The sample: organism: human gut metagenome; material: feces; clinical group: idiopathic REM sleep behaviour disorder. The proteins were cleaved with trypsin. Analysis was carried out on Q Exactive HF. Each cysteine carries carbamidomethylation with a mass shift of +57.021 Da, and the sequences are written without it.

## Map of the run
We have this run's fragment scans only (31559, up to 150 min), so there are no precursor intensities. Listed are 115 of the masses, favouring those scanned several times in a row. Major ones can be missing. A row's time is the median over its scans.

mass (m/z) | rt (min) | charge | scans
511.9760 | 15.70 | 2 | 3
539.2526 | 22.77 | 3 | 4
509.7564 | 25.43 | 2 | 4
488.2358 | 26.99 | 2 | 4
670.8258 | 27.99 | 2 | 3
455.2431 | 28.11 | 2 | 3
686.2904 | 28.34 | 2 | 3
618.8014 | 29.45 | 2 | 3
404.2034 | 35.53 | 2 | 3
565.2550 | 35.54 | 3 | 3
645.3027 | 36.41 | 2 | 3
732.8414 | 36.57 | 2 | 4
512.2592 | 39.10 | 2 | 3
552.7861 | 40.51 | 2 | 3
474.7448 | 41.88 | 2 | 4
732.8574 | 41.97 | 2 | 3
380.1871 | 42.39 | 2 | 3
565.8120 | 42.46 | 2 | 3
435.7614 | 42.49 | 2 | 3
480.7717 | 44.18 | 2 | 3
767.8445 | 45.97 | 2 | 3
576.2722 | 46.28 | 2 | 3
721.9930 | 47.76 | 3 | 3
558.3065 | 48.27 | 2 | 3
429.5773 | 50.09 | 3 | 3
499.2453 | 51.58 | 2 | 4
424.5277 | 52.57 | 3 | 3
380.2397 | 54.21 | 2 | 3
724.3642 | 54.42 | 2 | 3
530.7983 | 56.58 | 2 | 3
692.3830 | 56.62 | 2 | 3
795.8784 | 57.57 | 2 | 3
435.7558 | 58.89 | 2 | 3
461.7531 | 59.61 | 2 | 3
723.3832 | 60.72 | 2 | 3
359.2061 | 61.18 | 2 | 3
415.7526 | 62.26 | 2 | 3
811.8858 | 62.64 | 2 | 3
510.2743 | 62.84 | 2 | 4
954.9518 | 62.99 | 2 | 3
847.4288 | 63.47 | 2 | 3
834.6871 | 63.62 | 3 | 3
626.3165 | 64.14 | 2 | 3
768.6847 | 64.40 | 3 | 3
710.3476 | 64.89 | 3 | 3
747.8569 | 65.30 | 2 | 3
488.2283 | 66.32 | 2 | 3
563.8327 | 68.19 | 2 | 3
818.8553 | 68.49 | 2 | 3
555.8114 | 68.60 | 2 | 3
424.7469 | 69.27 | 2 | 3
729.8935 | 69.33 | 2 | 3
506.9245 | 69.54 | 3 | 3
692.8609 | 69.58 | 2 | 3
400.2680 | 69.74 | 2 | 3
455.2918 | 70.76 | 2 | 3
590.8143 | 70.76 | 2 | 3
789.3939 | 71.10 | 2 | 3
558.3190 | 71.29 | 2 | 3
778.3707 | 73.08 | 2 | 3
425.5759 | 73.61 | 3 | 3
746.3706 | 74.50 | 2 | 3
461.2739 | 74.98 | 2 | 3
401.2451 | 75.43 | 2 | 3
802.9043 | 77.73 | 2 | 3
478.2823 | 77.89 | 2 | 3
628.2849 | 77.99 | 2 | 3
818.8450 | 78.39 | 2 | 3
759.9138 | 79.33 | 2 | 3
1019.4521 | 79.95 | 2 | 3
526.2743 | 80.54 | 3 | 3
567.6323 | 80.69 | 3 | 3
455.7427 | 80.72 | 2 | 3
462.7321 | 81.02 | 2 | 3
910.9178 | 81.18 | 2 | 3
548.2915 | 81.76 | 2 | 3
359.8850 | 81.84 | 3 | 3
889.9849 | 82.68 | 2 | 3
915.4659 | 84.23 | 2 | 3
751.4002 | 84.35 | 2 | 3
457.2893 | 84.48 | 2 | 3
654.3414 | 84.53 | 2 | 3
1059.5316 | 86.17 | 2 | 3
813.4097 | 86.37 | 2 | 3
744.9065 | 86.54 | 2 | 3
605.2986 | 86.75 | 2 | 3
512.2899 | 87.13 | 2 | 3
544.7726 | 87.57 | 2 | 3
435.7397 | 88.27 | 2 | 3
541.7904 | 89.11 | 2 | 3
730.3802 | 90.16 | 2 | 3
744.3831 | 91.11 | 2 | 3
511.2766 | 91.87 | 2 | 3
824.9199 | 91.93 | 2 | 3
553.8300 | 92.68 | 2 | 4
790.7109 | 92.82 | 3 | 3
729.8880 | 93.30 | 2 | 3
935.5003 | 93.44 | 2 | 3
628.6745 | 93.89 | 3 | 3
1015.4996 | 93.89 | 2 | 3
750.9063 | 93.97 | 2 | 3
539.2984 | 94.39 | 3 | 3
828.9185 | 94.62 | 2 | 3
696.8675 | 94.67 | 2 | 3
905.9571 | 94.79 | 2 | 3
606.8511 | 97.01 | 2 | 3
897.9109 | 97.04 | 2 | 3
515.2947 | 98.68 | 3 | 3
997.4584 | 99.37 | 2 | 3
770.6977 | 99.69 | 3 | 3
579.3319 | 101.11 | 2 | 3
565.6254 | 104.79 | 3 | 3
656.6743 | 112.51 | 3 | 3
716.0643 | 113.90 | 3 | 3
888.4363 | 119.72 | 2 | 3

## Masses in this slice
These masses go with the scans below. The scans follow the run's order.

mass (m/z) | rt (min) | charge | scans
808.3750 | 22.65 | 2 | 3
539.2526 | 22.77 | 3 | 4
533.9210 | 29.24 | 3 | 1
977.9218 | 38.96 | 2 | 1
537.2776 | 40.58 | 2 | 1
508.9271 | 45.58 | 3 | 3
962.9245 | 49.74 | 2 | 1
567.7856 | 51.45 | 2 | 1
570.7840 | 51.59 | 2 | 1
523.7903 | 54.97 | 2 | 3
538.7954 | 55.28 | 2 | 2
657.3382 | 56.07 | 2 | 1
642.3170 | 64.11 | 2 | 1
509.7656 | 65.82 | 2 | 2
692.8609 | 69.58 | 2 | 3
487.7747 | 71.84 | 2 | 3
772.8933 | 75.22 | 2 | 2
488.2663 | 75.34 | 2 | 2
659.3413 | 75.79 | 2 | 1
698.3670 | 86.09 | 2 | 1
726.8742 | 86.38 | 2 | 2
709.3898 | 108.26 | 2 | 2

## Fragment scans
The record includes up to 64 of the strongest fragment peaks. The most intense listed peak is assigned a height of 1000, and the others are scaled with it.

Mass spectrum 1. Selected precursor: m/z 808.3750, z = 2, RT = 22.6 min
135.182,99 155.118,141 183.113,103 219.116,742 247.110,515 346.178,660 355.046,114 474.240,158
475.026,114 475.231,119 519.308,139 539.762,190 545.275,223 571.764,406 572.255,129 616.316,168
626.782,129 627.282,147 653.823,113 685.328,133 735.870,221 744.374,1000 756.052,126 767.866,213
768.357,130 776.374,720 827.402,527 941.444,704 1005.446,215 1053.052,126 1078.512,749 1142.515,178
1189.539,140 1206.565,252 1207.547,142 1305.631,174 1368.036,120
Assignments:
* 545.275 = y5+
* 616.316 = y6+
* 744.374 = y7+
* 1005.446 = y9+
* 685.328 = y12++
* 247.110 = b2+
* 346.178 = b3+
* 474.240 = b4+
* 1142.515 = b10+
* 571.764 = b10++
* 1078.512 = y10-CH4SO+
* 1206.565 = y11-CH4SO+
* 627.282 = y11-NH3++
* 183.113 = b2-CH4SO+
* 219.116 = a2+
* 776.374 = prec-CH4SO++
Proposed peptide: M(ox)VVQHNM(ox)QAANANR
Probability correct: 0.99
Runners-up: none close

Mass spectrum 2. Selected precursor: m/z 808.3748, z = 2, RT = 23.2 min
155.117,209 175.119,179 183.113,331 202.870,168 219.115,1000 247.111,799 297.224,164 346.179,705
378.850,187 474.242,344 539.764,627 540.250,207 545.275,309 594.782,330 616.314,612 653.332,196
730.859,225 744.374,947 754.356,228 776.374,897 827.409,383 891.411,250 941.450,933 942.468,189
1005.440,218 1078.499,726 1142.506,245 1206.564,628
The same precursor as scan 1. Recurring here: that scan's b2+, b3+, b4+, b10+, y5+, y6+ and y7+.
Assignments:
* 175.119 = y1+
* 545.275 = y5+
* 616.314 = y6+
* 744.374 = y7+
* 891.411 = y8+
* 247.111 = b2+
* 346.179 = b3+
* 474.242 = b4+
* 1142.506 = b10+
* 827.409 = y8-CH4SO+
* 941.450 = y9-CH4SO+
* 1206.564 = y11-CH4SO+
* 183.113 = b2-CH4SO+
* 219.115 = a2+
* 776.374 = prec-CH4SO++
Proposed peptide: M(ox)VVQHNM(ox)QAANANR
Probability correct: 0.99
Runners-up: none close

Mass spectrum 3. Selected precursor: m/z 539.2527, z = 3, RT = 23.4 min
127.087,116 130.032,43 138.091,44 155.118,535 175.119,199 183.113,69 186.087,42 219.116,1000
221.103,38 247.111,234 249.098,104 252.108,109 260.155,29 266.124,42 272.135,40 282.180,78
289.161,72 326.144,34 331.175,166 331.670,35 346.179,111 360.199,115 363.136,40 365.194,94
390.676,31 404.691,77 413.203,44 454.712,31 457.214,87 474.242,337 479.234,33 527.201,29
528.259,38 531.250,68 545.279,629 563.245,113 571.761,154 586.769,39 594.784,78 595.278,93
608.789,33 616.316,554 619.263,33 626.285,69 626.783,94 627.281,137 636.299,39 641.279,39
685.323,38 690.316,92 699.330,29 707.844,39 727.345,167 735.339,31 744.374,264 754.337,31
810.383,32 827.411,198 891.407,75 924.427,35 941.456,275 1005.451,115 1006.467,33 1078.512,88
The same neutral mass as scan 1, at another charge. The peaks in common include that scan's b3+, b4+, b10++, y5+, y6+, y7+, y9+ and y12++.
Assignments:
* 175.119 = y1+
* 289.161 = y2+
* 360.199 = y3+
* 545.279 = y5+
* 616.316 = y6+
* 744.374 = y7+
* 891.407 = y8+
* 1005.451 = y9+
* 685.323 = y12++
* 247.111 = b2+
* 346.179 = b3+
* 474.242 = b4+
* 571.761 = b10++
* 272.135 = y2-NH3+
* 727.345 = y7-NH3+
* 827.411 = y8-CH4SO+
* 941.456 = y9-CH4SO+
* 1078.512 = y10-CH4SO+
* 627.281 = y11-NH3++
* 183.113 = b2-CH4SO+
* 282.180 = b3-CH4SO+
* 457.214 = b4-NH3+
* 563.245 = b10-NH3++
* 219.116 = a2+
* 186.087 = AN internal
* 252.108 = HN internal
* 266.124 = QH internal
* 365.194 = VQH internal
* 479.234 = VQHN internal
* 527.201 = QHNM(ox) internal
Proposed peptide: M(ox)VVQHNM(ox)QAANANR
Probability correct: 0.99
Runners-up: none close

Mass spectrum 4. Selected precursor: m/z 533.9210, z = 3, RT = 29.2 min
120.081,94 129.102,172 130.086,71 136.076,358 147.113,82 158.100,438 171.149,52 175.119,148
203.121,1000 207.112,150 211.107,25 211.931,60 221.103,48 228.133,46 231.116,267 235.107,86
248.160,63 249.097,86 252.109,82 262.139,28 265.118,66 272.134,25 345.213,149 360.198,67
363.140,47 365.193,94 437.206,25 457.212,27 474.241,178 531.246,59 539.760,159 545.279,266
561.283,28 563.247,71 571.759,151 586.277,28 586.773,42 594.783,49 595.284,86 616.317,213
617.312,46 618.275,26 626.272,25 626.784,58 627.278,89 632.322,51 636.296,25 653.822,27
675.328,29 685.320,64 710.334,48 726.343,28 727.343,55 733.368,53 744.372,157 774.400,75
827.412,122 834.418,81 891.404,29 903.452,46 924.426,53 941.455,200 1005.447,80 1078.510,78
Against scan 2, this peptide measures about 15.99 Da lighter. Shared peaks include scan 2's y1+, y5+, y6+, y7+ and y8+. Moved by the same mass: scan 2's b2+ to 231.116.
Assignments:
* 175.119 = y1+
* 360.198 = y3+
* 474.241 = y4+
* 545.279 = y5+
* 616.317 = y6+
* 744.372 = y7+
* 891.404 = y8+
* 1005.447 = y9+
* 571.759 = y10++
* 685.320 = y12++
* 231.116 = b2+
* 272.134 = y2-NH3+
* 457.212 = y4-NH3+
* 727.343 = y7-NH3+
* 827.412 = y8-CH4SO+
* 941.455 = y9-CH4SO+
* 1078.510 = y10-CH4SO+
* 539.760 = y10-CH4SO++
* 563.247 = y10-NH3++
* 627.278 = y11-NH3++
* 726.343 = y13-NH3++
* 203.121 = a2+
* 228.133 = VQ internal
* 252.109 = HN internal
* 365.193 = VQH internal
Proposed peptide: MVVQHNM(ox)QAANANR
Probability correct: 0.99
Runners-up: none close

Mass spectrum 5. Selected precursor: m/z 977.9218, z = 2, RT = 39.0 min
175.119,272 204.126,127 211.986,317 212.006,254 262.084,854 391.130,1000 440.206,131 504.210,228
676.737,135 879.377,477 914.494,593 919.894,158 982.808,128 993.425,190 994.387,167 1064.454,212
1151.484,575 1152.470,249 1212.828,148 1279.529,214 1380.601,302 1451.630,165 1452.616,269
Assignments:
* 175.119 = y1+
* 879.377 = y8+
* 993.425 = y9+
* 1151.484 = y11+
* 1279.529 = y12+
* 1380.601 = y13+
* 1451.630 = y14+
* 262.084 = b2+
* 391.130 = b3+
* 504.210 = b4+
Proposed peptide: M(ox)NELATQASNGTNSESD(me)R
Probability correct: 0.50
Runners-up: M(ox)NELATQASNGTNSE(me)SDR (0.35)
The doubt is over which residue is modified.

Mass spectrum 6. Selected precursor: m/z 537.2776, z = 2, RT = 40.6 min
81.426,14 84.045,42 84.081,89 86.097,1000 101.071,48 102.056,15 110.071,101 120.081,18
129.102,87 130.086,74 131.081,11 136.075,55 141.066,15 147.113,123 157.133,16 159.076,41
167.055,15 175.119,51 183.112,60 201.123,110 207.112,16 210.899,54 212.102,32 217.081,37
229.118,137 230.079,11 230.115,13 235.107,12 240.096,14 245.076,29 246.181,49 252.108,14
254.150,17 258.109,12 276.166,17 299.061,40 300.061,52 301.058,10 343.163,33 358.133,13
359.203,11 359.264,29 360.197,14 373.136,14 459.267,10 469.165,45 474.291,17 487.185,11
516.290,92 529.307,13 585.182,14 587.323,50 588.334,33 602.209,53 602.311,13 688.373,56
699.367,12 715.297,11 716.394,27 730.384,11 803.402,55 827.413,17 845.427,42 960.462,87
Assignments:
* 147.113 = y1+
* 246.181 = y2+
* 359.264 = y3+
* 474.291 = y4+
* 588.334 = y5+
* 716.394 = y6+
* 960.462 = y8+
* 229.118 = b2+
* 129.102 = y1-H2O+
* 130.086 = y1-NH3+
* 699.367 = y6-NH3+
* 201.123 = a2+
* 217.081 = DE-CO internal
* 230.079 = ND internal
* 230.115 = EQ-CO internal
* 240.096 = EQ-H2O internal
* 245.076 = DE internal
* 258.109 = EQ internal
* 343.163 = NDI internal
* 358.133 = QND internal
* 373.136 = DEQ internal
* 84.045 = immonium E-H2O
* 84.081 = immonium K-NH3
* 86.097 = immonium L/I
* 101.071 = immonium Q
* 102.056 = immonium E
Proposed peptide: IDEQNDIVK
Probability correct: 0.99
Runners-up: none close

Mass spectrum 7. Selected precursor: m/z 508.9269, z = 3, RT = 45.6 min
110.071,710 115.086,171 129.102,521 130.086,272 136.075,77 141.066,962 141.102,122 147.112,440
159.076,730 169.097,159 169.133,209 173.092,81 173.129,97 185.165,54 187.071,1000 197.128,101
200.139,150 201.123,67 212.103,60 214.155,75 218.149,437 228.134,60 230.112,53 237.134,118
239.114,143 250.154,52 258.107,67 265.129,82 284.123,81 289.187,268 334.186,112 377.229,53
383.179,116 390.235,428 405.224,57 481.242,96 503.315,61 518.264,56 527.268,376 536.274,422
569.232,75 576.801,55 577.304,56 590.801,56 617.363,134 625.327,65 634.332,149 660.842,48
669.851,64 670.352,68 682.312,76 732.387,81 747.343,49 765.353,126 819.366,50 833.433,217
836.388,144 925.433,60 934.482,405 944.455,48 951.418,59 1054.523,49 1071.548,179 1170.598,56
Assignments: none made
Proposed peptide: unidentified

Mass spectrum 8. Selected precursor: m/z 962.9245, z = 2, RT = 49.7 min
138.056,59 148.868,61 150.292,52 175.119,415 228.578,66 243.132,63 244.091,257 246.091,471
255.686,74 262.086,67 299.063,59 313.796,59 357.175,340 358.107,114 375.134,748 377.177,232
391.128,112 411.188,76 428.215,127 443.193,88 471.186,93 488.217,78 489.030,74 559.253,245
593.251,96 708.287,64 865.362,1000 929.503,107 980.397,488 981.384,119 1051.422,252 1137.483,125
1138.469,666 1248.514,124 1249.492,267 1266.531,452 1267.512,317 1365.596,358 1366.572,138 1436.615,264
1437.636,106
Assignments:
* 175.119 = y1+
* 377.177 = y3+
* 593.251 = y5+
* 865.362 = y8+
* 1137.483 = y11+
* 1366.572 = y13+
* 1437.636 = y14+
* 246.091 = b2+
* 375.134 = b3+
* 488.217 = b4+
* 559.253 = b5+
* 1248.514 = y12-NH3+
* 358.107 = b3-NH3+
* 471.186 = b4-NH3+
* 243.132 = EL internal
* 244.091 = NE internal
* 357.175 = NEL internal
* 428.215 = NELA internal
Proposed peptide: MNELATQASNGTNSESDR
Probability correct: 0.90
Runners-up: none close

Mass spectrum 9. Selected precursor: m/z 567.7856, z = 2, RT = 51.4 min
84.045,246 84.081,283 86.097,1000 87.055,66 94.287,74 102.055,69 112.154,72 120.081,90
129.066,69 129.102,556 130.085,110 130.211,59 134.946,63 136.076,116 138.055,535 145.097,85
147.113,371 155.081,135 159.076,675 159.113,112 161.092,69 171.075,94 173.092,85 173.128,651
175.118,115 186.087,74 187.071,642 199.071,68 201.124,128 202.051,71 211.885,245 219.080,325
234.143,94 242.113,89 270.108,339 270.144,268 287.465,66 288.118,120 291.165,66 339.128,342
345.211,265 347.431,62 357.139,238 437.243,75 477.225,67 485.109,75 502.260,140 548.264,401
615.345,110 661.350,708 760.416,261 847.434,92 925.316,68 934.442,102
Assignments:
* 147.113 = y1+
* 234.143 = y2+
* 291.165 = y3+
* 477.225 = y5+
* 548.264 = y6+
* 661.350 = y7+
* 760.416 = y8+
* 187.071 = b2+
* 288.118 = b3+
* 129.102 = y1-H2O+
* 130.085 = y1-NH3+
* 270.108 = b3-H2O+
* 357.139 = b4-H2O+
* 159.076 = a2+
* 129.066 = AG internal
* 145.097 = AT-CO internal
* 155.081 = AT-H2O internal
* 173.092 = AT internal
* 84.081 = immonium K-NH3
* 86.097 = immonium L/I
Proposed peptide: DATSVIAS(fo)AGSK
Probability correct: 0.85
Runners-up: none close

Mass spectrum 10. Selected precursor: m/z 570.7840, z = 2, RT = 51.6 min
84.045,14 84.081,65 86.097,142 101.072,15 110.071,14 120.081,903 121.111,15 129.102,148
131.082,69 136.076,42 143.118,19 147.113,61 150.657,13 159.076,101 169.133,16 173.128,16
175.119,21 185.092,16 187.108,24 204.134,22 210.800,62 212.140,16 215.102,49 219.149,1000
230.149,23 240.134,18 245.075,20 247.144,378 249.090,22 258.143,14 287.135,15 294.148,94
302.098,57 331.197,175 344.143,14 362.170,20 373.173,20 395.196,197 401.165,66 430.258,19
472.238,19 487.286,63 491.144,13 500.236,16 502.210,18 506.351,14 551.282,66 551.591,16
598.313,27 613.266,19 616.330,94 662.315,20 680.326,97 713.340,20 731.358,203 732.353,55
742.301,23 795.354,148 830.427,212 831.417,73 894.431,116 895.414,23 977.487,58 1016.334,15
Assignments:
* 147.113 = y1+
* 294.148 = y2+
* 395.196 = y3+
* 551.282 = y5+
* 680.326 = y6+
* 795.354 = y7+
* 894.431 = y8+
* 247.144 = b2+
* 129.102 = y1-H2O+
* 230.149 = y2-CH4SO+
* 331.197 = y3-CH4SO+
* 487.286 = y5-CH4SO+
* 616.330 = y6-CH4SO+
* 662.315 = y6-H2O+
* 731.358 = y7-CH4SO+
* 830.427 = y8-CH4SO+
* 977.487 = y9-CH4SO+
* 219.149 = a2+
* 187.108 = VD-CO internal
* 215.102 = VD internal
* 240.134 = GVT-H2O internal
* 245.075 = DE internal
* 249.090 = TM(ox) internal
* 258.143 = GVT internal
* 302.098 = DEG internal
* 344.143 = VDE internal
* 362.170 = FVD internal
* 401.165 = VDEG internal
* 84.045 = immonium E-H2O
* 84.081 = immonium K-NH3
* 120.081 = immonium F
Proposed peptide: VFVDEGVTM(ox)K
Probability correct: 0.99
Runners-up: none close

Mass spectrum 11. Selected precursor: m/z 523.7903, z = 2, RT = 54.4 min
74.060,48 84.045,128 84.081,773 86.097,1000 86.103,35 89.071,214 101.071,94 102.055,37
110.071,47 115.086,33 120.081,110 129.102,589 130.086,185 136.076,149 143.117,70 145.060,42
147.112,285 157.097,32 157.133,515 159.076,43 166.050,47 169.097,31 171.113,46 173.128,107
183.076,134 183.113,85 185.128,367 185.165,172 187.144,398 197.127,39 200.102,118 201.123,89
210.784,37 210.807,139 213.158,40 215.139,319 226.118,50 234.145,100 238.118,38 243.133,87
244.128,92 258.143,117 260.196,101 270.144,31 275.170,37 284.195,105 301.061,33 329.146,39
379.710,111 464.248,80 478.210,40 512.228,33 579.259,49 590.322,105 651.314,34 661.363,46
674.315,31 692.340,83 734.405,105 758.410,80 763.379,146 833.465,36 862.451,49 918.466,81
Assignments:
* 147.112 = y1+
* 234.145 = y2+
* 478.210 = y4+
* 579.259 = y5+
* 692.340 = y6+
* 763.379 = y7+
* 862.451 = y8+
* 185.128 = b2+
* 284.195 = b3+
* 129.102 = y1-H2O+
* 130.086 = y1-NH3+
* 157.133 = a2+
* 74.060 = immonium T
* 84.045 = immonium E-H2O
* 84.081 = immonium K-NH3
* 86.097 = immonium L/I
* 102.055 = immonium E
Proposed peptide: AIVALTEDSK
Probability correct: 0.95
Runners-up: none close

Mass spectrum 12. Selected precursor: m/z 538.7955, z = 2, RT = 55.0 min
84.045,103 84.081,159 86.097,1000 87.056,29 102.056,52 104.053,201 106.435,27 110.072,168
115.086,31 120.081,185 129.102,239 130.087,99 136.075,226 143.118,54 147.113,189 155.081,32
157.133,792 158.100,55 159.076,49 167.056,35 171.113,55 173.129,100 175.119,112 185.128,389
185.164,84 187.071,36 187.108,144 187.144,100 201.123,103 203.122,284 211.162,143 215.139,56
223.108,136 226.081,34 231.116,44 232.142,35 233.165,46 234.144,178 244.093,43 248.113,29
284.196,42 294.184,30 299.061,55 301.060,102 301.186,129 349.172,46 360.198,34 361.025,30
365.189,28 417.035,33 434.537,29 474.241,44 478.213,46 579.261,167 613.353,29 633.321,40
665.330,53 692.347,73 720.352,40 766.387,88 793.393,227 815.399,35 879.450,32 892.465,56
Assignments:
* 147.113 = y1+
* 234.144 = y2+
* 349.172 = y3+
* 478.213 = y4+
* 579.261 = y5+
* 692.347 = y6+
* 793.393 = y7+
* 892.465 = y8+
* 185.128 = b2+
* 284.196 = b3+
* 129.102 = y1-H2O+
* 130.087 = y1-NH3+
* 157.133 = a2+
* 173.129 = VT-CO internal
* 187.144 = TL-CO internal
* 201.123 = VT internal
* 215.139 = TL internal
* 84.045 = immonium E-H2O
* 84.081 = immonium K-NH3
* 86.097 = immonium L/I
* 102.056 = immonium E
Proposed peptide: AIVTLTEN(deam)SK
Probability correct: 0.99
Runners-up: none close

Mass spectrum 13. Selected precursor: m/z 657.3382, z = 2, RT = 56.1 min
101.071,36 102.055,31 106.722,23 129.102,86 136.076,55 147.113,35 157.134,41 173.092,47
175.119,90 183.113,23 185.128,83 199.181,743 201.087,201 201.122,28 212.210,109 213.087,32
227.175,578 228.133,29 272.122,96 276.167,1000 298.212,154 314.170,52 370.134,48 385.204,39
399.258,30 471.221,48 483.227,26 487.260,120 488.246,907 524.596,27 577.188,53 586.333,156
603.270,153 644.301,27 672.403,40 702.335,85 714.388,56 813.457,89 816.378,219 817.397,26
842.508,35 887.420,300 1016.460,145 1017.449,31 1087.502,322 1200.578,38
Assignments:
* 175.119 = y1+
* 276.167 = y2+
* 488.246 = y4+
* 603.270 = y5+
* 702.335 = y6+
* 816.378 = y7+
* 887.420 = y8+
* 1016.460 = y9+
* 1087.502 = y10+
* 1200.578 = y11+
* 227.175 = b2+
* 298.212 = b3+
* 471.221 = y4-NH3+
* 199.181 = a2+
* 157.134 = LA-CO internal
* 173.092 = AE-CO internal
* 185.128 = LA internal
* 201.087 = AE internal
* 213.087 = DP internal
* 272.122 = AEA internal
* 314.170 = LAE internal
* 385.204 = LAEA internal
* 102.055 = immonium E
Proposed peptide: ILAEANVDPS(fo)TR
Probability correct: 0.50
Runners-up: ILEAANVDPS(fo)TR (0.15); ILEAANVDPST(fo)R (0.10)

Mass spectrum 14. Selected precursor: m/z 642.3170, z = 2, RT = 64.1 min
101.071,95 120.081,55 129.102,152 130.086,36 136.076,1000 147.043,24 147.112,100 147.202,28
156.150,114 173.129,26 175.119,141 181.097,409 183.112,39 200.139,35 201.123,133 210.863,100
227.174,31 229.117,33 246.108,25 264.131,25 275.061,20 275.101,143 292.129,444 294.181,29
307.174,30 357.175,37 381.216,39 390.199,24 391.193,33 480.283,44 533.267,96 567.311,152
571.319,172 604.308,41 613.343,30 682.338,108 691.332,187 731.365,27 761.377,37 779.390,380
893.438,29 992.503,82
Assignments:
* 147.112 = y1+
* 294.181 = y2+
* 381.216 = y3+
* 480.283 = y4+
* 567.311 = y5+
* 682.338 = y6+
* 779.390 = y7+
* 390.199 = y7++
* 893.438 = y8+
* 992.503 = y9+
* 292.129 = b2+
* 391.193 = b3+
* 129.102 = y1-H2O+
* 130.086 = y1-NH3+
* 761.377 = y7-H2O+
* 275.101 = b2-NH3+
* 264.131 = a2+
* 101.071 = immonium Q
* 120.081 = immonium F
* 136.076 = immonium Y
Proposed peptide: YQVNPN(deam)SVSFK
Probability correct: 0.99
Runners-up: none close

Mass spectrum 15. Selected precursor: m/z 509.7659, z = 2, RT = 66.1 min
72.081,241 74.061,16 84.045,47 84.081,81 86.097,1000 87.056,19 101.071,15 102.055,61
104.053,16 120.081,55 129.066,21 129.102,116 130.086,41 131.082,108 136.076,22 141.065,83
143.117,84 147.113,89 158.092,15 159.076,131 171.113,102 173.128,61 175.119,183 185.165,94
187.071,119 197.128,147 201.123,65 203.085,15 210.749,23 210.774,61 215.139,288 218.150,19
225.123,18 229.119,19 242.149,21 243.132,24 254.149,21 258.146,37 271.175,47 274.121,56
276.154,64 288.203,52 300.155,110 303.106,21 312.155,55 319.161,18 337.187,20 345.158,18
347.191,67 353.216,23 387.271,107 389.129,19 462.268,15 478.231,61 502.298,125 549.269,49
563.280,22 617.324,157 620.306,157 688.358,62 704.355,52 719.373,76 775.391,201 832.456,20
Assignments:
* 147.113 = y1+
* 276.154 = y2+
* 347.191 = y3+
* 478.231 = y4+
* 549.269 = y5+
* 620.306 = y6+
* 719.373 = y7+
* 832.456 = y8+
* 187.071 = b2+
* 300.155 = b3+
* 129.102 = y1-H2O+
* 130.086 = y1-NH3+
* 258.146 = y2-H2O+
* 159.076 = a2+
* 143.117 = VA-CO internal
* 171.113 = VA internal
* 201.123 = DL-CO internal
* 203.085 = AM internal
* 229.119 = DL internal
* 242.149 = VAA internal
* 274.121 = AAM internal
* 345.158 = AAMA internal
* 72.081 = immonium V
* 84.045 = immonium E-H2O
* 84.081 = immonium K-NH3
* 86.097 = immonium L/I
* 102.055 = immonium E
* 104.053 = immonium M
Proposed peptide: ADLVAAMAEK
Probability correct: 0.99
Runners-up: none close

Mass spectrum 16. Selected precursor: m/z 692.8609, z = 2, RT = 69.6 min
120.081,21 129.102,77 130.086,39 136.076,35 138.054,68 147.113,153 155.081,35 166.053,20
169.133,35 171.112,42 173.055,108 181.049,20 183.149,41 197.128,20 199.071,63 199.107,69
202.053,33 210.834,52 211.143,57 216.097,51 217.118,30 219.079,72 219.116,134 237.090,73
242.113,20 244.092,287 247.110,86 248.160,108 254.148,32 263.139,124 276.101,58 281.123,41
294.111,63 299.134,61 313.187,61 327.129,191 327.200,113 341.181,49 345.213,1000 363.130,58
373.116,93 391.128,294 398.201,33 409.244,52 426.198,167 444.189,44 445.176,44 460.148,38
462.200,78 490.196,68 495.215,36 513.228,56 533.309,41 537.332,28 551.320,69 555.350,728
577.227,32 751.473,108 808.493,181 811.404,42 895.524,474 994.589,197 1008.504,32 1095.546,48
Assignments:
* 147.113 = y1+
* 248.160 = y2+
* 345.213 = y3+
* 555.350 = y5+
* 751.473 = y7+
* 808.493 = y8+
* 895.524 = y9+
* 994.589 = y10+
* 173.055 = b2+
* 244.092 = b3+
* 391.128 = b4+
* 490.196 = b5+
* 577.227 = b6+
* 129.102 = y1-H2O+
* 130.086 = y1-NH3+
* 327.200 = y3-H2O+
* 327.129 = b4-CH4SO+
* 373.116 = b4-H2O+
* 426.198 = b5-CH4SO+
* 513.228 = b6-CH4SO+
* 216.097 = a3+
* 363.130 = a4+
* 462.200 = a5+
* 155.081 = GP internal
* 169.133 = PV-CO internal
* 171.112 = PT-CO internal
* 183.149 = PL-CO internal
* 197.128 = PV internal
* 199.107 = PT internal
* 211.143 = PL internal
* 219.079 = AM(ox) internal
* 219.116 = M(ox)V-CO internal
* 242.113 = SGP internal
* 247.110 = M(ox)V internal
* 254.148 = GPV internal
* 276.101 = GAM(ox) internal
* 341.181 = VSGP internal
* 409.244 = PLPT internal
Proposed peptide: N(deam)GAM(ox)VSGPVPLPTK
Probability correct: 0.98
Runners-up: none close

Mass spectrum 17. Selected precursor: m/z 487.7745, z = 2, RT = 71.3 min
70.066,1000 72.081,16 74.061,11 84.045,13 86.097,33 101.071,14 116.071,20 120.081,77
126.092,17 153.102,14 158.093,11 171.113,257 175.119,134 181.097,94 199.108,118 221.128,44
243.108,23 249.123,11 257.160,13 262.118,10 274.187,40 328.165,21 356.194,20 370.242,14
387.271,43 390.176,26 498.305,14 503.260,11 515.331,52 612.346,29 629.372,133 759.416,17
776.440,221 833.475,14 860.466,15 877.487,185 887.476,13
Assignments:
* 175.119 = y1+
* 274.187 = y2+
* 387.271 = y3+
* 515.331 = y4+
* 629.372 = y5+
* 776.440 = y6+
* 877.487 = y7+
* 199.108 = b2+
* 158.093 = y1-NH3+
* 257.160 = y2-NH3+
* 370.242 = y3-NH3+
* 498.305 = y4-NH3+
* 612.346 = y5-NH3+
* 759.416 = y6-NH3+
* 860.466 = y7-NH3+
* 181.097 = b2-H2O+
* 328.165 = b3-H2O+
* 171.113 = a2+
* 221.128 = TF-CO internal
* 243.108 = NQ internal
* 249.123 = TF internal
* 262.118 = FN internal
* 356.194 = NQL internal
* 390.176 = FNQ internal
* 503.260 = FNQL internal
* 70.066 = immonium P
* 72.081 = immonium V
* 74.061 = immonium T
* 84.045 = immonium Q-NH3
* 86.097 = immonium L/I
* 101.071 = immonium Q
* 120.081 = immonium F
Proposed peptide: PTFNQLVR
Probability correct: 0.99
Runners-up: none close

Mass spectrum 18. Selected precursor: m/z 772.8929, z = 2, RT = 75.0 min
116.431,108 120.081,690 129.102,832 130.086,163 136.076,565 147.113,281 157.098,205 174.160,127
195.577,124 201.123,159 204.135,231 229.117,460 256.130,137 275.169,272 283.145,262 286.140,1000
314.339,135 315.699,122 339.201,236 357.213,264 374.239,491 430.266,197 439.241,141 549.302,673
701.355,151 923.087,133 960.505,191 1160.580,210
Assignments:
* 147.113 = y1+
* 204.135 = y2+
* 275.169 = y3+
* 374.239 = y4+
* 960.505 = y9+
* 1160.580 = y11+
* 229.117 = b2+
* 286.140 = b3+
* 129.102 = y1-H2O+
* 130.086 = y1-NH3+
* 357.213 = y4-NH3+
* 201.123 = a2+
* 157.098 = GV internal
Proposed peptide: IDGVEATEENIVAGK
Probability correct: 0.98
Runners-up: none close

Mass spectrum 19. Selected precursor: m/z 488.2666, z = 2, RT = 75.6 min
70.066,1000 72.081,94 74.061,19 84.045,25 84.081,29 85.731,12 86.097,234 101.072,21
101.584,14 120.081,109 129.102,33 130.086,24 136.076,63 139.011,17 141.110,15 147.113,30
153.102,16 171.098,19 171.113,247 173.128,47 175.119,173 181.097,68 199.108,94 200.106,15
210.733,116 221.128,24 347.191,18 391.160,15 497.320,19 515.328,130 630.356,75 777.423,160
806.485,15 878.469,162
Against scan 17, this peptide measures about 0.98 Da heavier. The peaks in common include that scan's b2+, y1+ and y4+. Moved by the same mass: that scan's y5+ to 630.356, y6+ to 777.423, y7+ to 878.469.
Assignments:
* 175.119 = y1+
* 515.328 = y4+
* 630.356 = y5+
* 777.423 = y6+
* 878.469 = y7+
* 199.108 = b2+
* 497.320 = y4-H2O+
* 181.097 = b2-H2O+
* 171.113 = a2+
* 391.160 = FN(deam)Q internal
* 70.066 = immonium P
* 72.081 = immonium V
* 74.061 = immonium T
* 84.045 = immonium Q-NH3
* 86.097 = immonium L/I
* 101.072 = immonium Q
* 120.081 = immonium F
Proposed peptide: PTFN(deam)QLVR
Probability correct: 0.99
Runners-up: none close

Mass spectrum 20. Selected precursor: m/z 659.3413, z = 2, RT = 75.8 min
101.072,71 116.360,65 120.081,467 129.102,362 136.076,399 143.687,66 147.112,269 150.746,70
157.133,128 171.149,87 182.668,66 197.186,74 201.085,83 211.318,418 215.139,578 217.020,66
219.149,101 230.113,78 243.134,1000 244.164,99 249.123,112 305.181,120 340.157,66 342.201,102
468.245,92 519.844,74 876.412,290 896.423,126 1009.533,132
Assignments:
* 147.112 = y1+
* 305.181 = y3+
* 468.245 = y4+
* 876.412 = y8+
* 243.134 = b2+
* 342.201 = b3+
* 129.102 = y1-H2O+
* 215.139 = a2+
* 136.076 = immonium Y
Proposed peptide: LEVVGSYTYTGK as its M+1 isotope
Probability correct: 0.99
Runners-up: none close

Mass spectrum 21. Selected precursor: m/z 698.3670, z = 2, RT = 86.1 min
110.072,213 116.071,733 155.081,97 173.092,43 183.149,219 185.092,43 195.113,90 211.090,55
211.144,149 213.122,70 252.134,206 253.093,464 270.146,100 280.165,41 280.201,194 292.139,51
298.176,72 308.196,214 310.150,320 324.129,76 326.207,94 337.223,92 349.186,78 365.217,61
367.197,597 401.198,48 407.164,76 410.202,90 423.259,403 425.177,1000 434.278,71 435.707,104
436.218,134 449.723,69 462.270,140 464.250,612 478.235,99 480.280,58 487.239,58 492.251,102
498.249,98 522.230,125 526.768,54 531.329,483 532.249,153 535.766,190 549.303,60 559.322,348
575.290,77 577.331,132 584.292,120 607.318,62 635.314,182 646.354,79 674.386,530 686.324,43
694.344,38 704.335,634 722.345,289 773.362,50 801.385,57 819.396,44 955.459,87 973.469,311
Assignments:
* 116.071 = y1+
* 326.207 = y3+
* 423.259 = y4+
* 480.280 = y5+
* 577.331 = y6+
* 674.386 = y7+
* 173.092 = b2+
* 310.150 = b3+
* 425.177 = b4+
* 522.230 = b5+
* 635.314 = b6+
* 722.345 = b7+
* 819.396 = b8+
* 410.202 = b8++
* 973.469 = b10+
* 487.239 = b10++
* 535.766 = b11++
* 584.292 = b12++
* 211.144 = y2-H2O+
* 308.196 = y3-H2O+
* 155.081 = b2-H2O+
* 292.139 = b3-H2O+
* 407.164 = b4-H2O+
* 704.335 = b7-H2O+
* 801.385 = b8-H2O+
* 401.198 = b8-H2O++
* 449.723 = b9-H2O++
* 955.459 = b10-H2O+
* 478.235 = b10-H2O++
* 575.290 = b12-H2O++
* 607.318 = a6+
* 185.092 = SP internal
* 195.113 = PP internal
* 252.134 = PPG internal
* 253.093 = HD internal
* 280.165 = PIS-H2O internal
* 298.176 = PIS internal
* 324.129 = AHD internal
* 349.186 = PPGP internal
* 365.217 = GPPI internal
* 462.270 = PGPPI internal
* 549.303 = PISPPG internal
* 559.322 = PPGPPI internal
* 110.072 = immonium H
Proposed peptide: TAHDPISPPGPPIP
Probability correct: 0.99
Runners-up: none close

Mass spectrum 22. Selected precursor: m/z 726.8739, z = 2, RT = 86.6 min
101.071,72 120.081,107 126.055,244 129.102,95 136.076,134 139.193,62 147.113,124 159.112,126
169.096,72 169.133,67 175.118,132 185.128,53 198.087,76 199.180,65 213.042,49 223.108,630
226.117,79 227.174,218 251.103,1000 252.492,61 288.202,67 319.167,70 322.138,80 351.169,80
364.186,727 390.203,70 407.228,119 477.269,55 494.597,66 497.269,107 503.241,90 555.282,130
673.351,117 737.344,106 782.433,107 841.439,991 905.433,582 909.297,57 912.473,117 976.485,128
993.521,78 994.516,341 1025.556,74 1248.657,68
Assignments:
* 147.113 = y1+
* 351.169 = y3+
* 737.344 = y7+
* 905.433 = y9+
* 976.485 = y10+
* 251.103 = b2+
* 364.186 = b3+
* 477.269 = b4+
* 129.102 = y1-H2O+
* 503.241 = y5-CH4SO+
* 673.351 = y7-CH4SO+
* 841.439 = y9-CH4SO+
* 912.473 = y10-CH4SO+
* 1025.556 = y11-CH4SO+
* 223.108 = a2+
* 169.096 = AP internal
* 185.128 = LA internal
* 199.180 = IL-CO internal
* 226.117 = PAG internal
* 227.174 = IL internal
* 136.076 = immonium Y
Proposed peptide: SYILAPAGLTDGM(ox)K
Probability correct: 0.99
Runners-up: none close

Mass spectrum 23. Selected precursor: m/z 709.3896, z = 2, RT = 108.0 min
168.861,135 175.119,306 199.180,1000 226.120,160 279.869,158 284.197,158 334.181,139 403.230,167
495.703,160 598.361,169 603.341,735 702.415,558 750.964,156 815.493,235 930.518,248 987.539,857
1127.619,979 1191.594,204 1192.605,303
Assignments:
* 175.119 = y1+
* 403.230 = y3+
* 603.341 = y5+
* 702.415 = y6+
* 815.493 = y7+
* 930.518 = y8+
* 987.539 = y9+
* 1191.594 = y11+
* 284.197 = b3+
* 199.180 = a2+
Proposed peptide: ILGM(ox)GDIVSLVER
Probability correct: 0.99
Runners-up: none close

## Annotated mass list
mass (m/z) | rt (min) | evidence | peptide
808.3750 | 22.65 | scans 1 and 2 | M(ox)VVQHNM(ox)QAANANR
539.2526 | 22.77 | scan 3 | M(ox)VVQHNM(ox)QAANANR
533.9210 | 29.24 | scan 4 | MVVQHNM(ox)QAANANR
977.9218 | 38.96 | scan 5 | M(ox)NELATQASNGTNSESD(me)R (site uncertain)
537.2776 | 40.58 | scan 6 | IDEQNDIVK
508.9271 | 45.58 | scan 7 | unassigned
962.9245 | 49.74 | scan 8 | MNELATQASNGTNSESDR
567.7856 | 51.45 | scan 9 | DATSVIAS(fo)AGSK
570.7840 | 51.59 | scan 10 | VFVDEGVTM(ox)K
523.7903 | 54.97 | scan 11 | AIVALTEDSK
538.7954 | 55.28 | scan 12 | AIVTLTEN(deam)SK
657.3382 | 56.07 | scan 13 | ILAEANVDPS(fo)TR (uncertain)
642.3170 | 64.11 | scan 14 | YQVNPN(deam)SVSFK
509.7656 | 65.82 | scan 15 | ADLVAAMAEK
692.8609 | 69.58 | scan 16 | N(deam)GAM(ox)VSGPVPLPTK
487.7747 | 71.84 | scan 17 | PTFNQLVR
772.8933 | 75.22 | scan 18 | IDGVEATEENIVAGK
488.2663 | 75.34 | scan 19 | PTFN(deam)QLVR
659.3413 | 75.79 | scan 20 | LEVVGSYTYTGK as its M+1 isotope
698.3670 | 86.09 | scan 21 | TAHDPISPPGPPIP
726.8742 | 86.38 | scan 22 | SYILAPAGLTDGM(ox)K
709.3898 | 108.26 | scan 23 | ILGM(ox)GDIVSLVER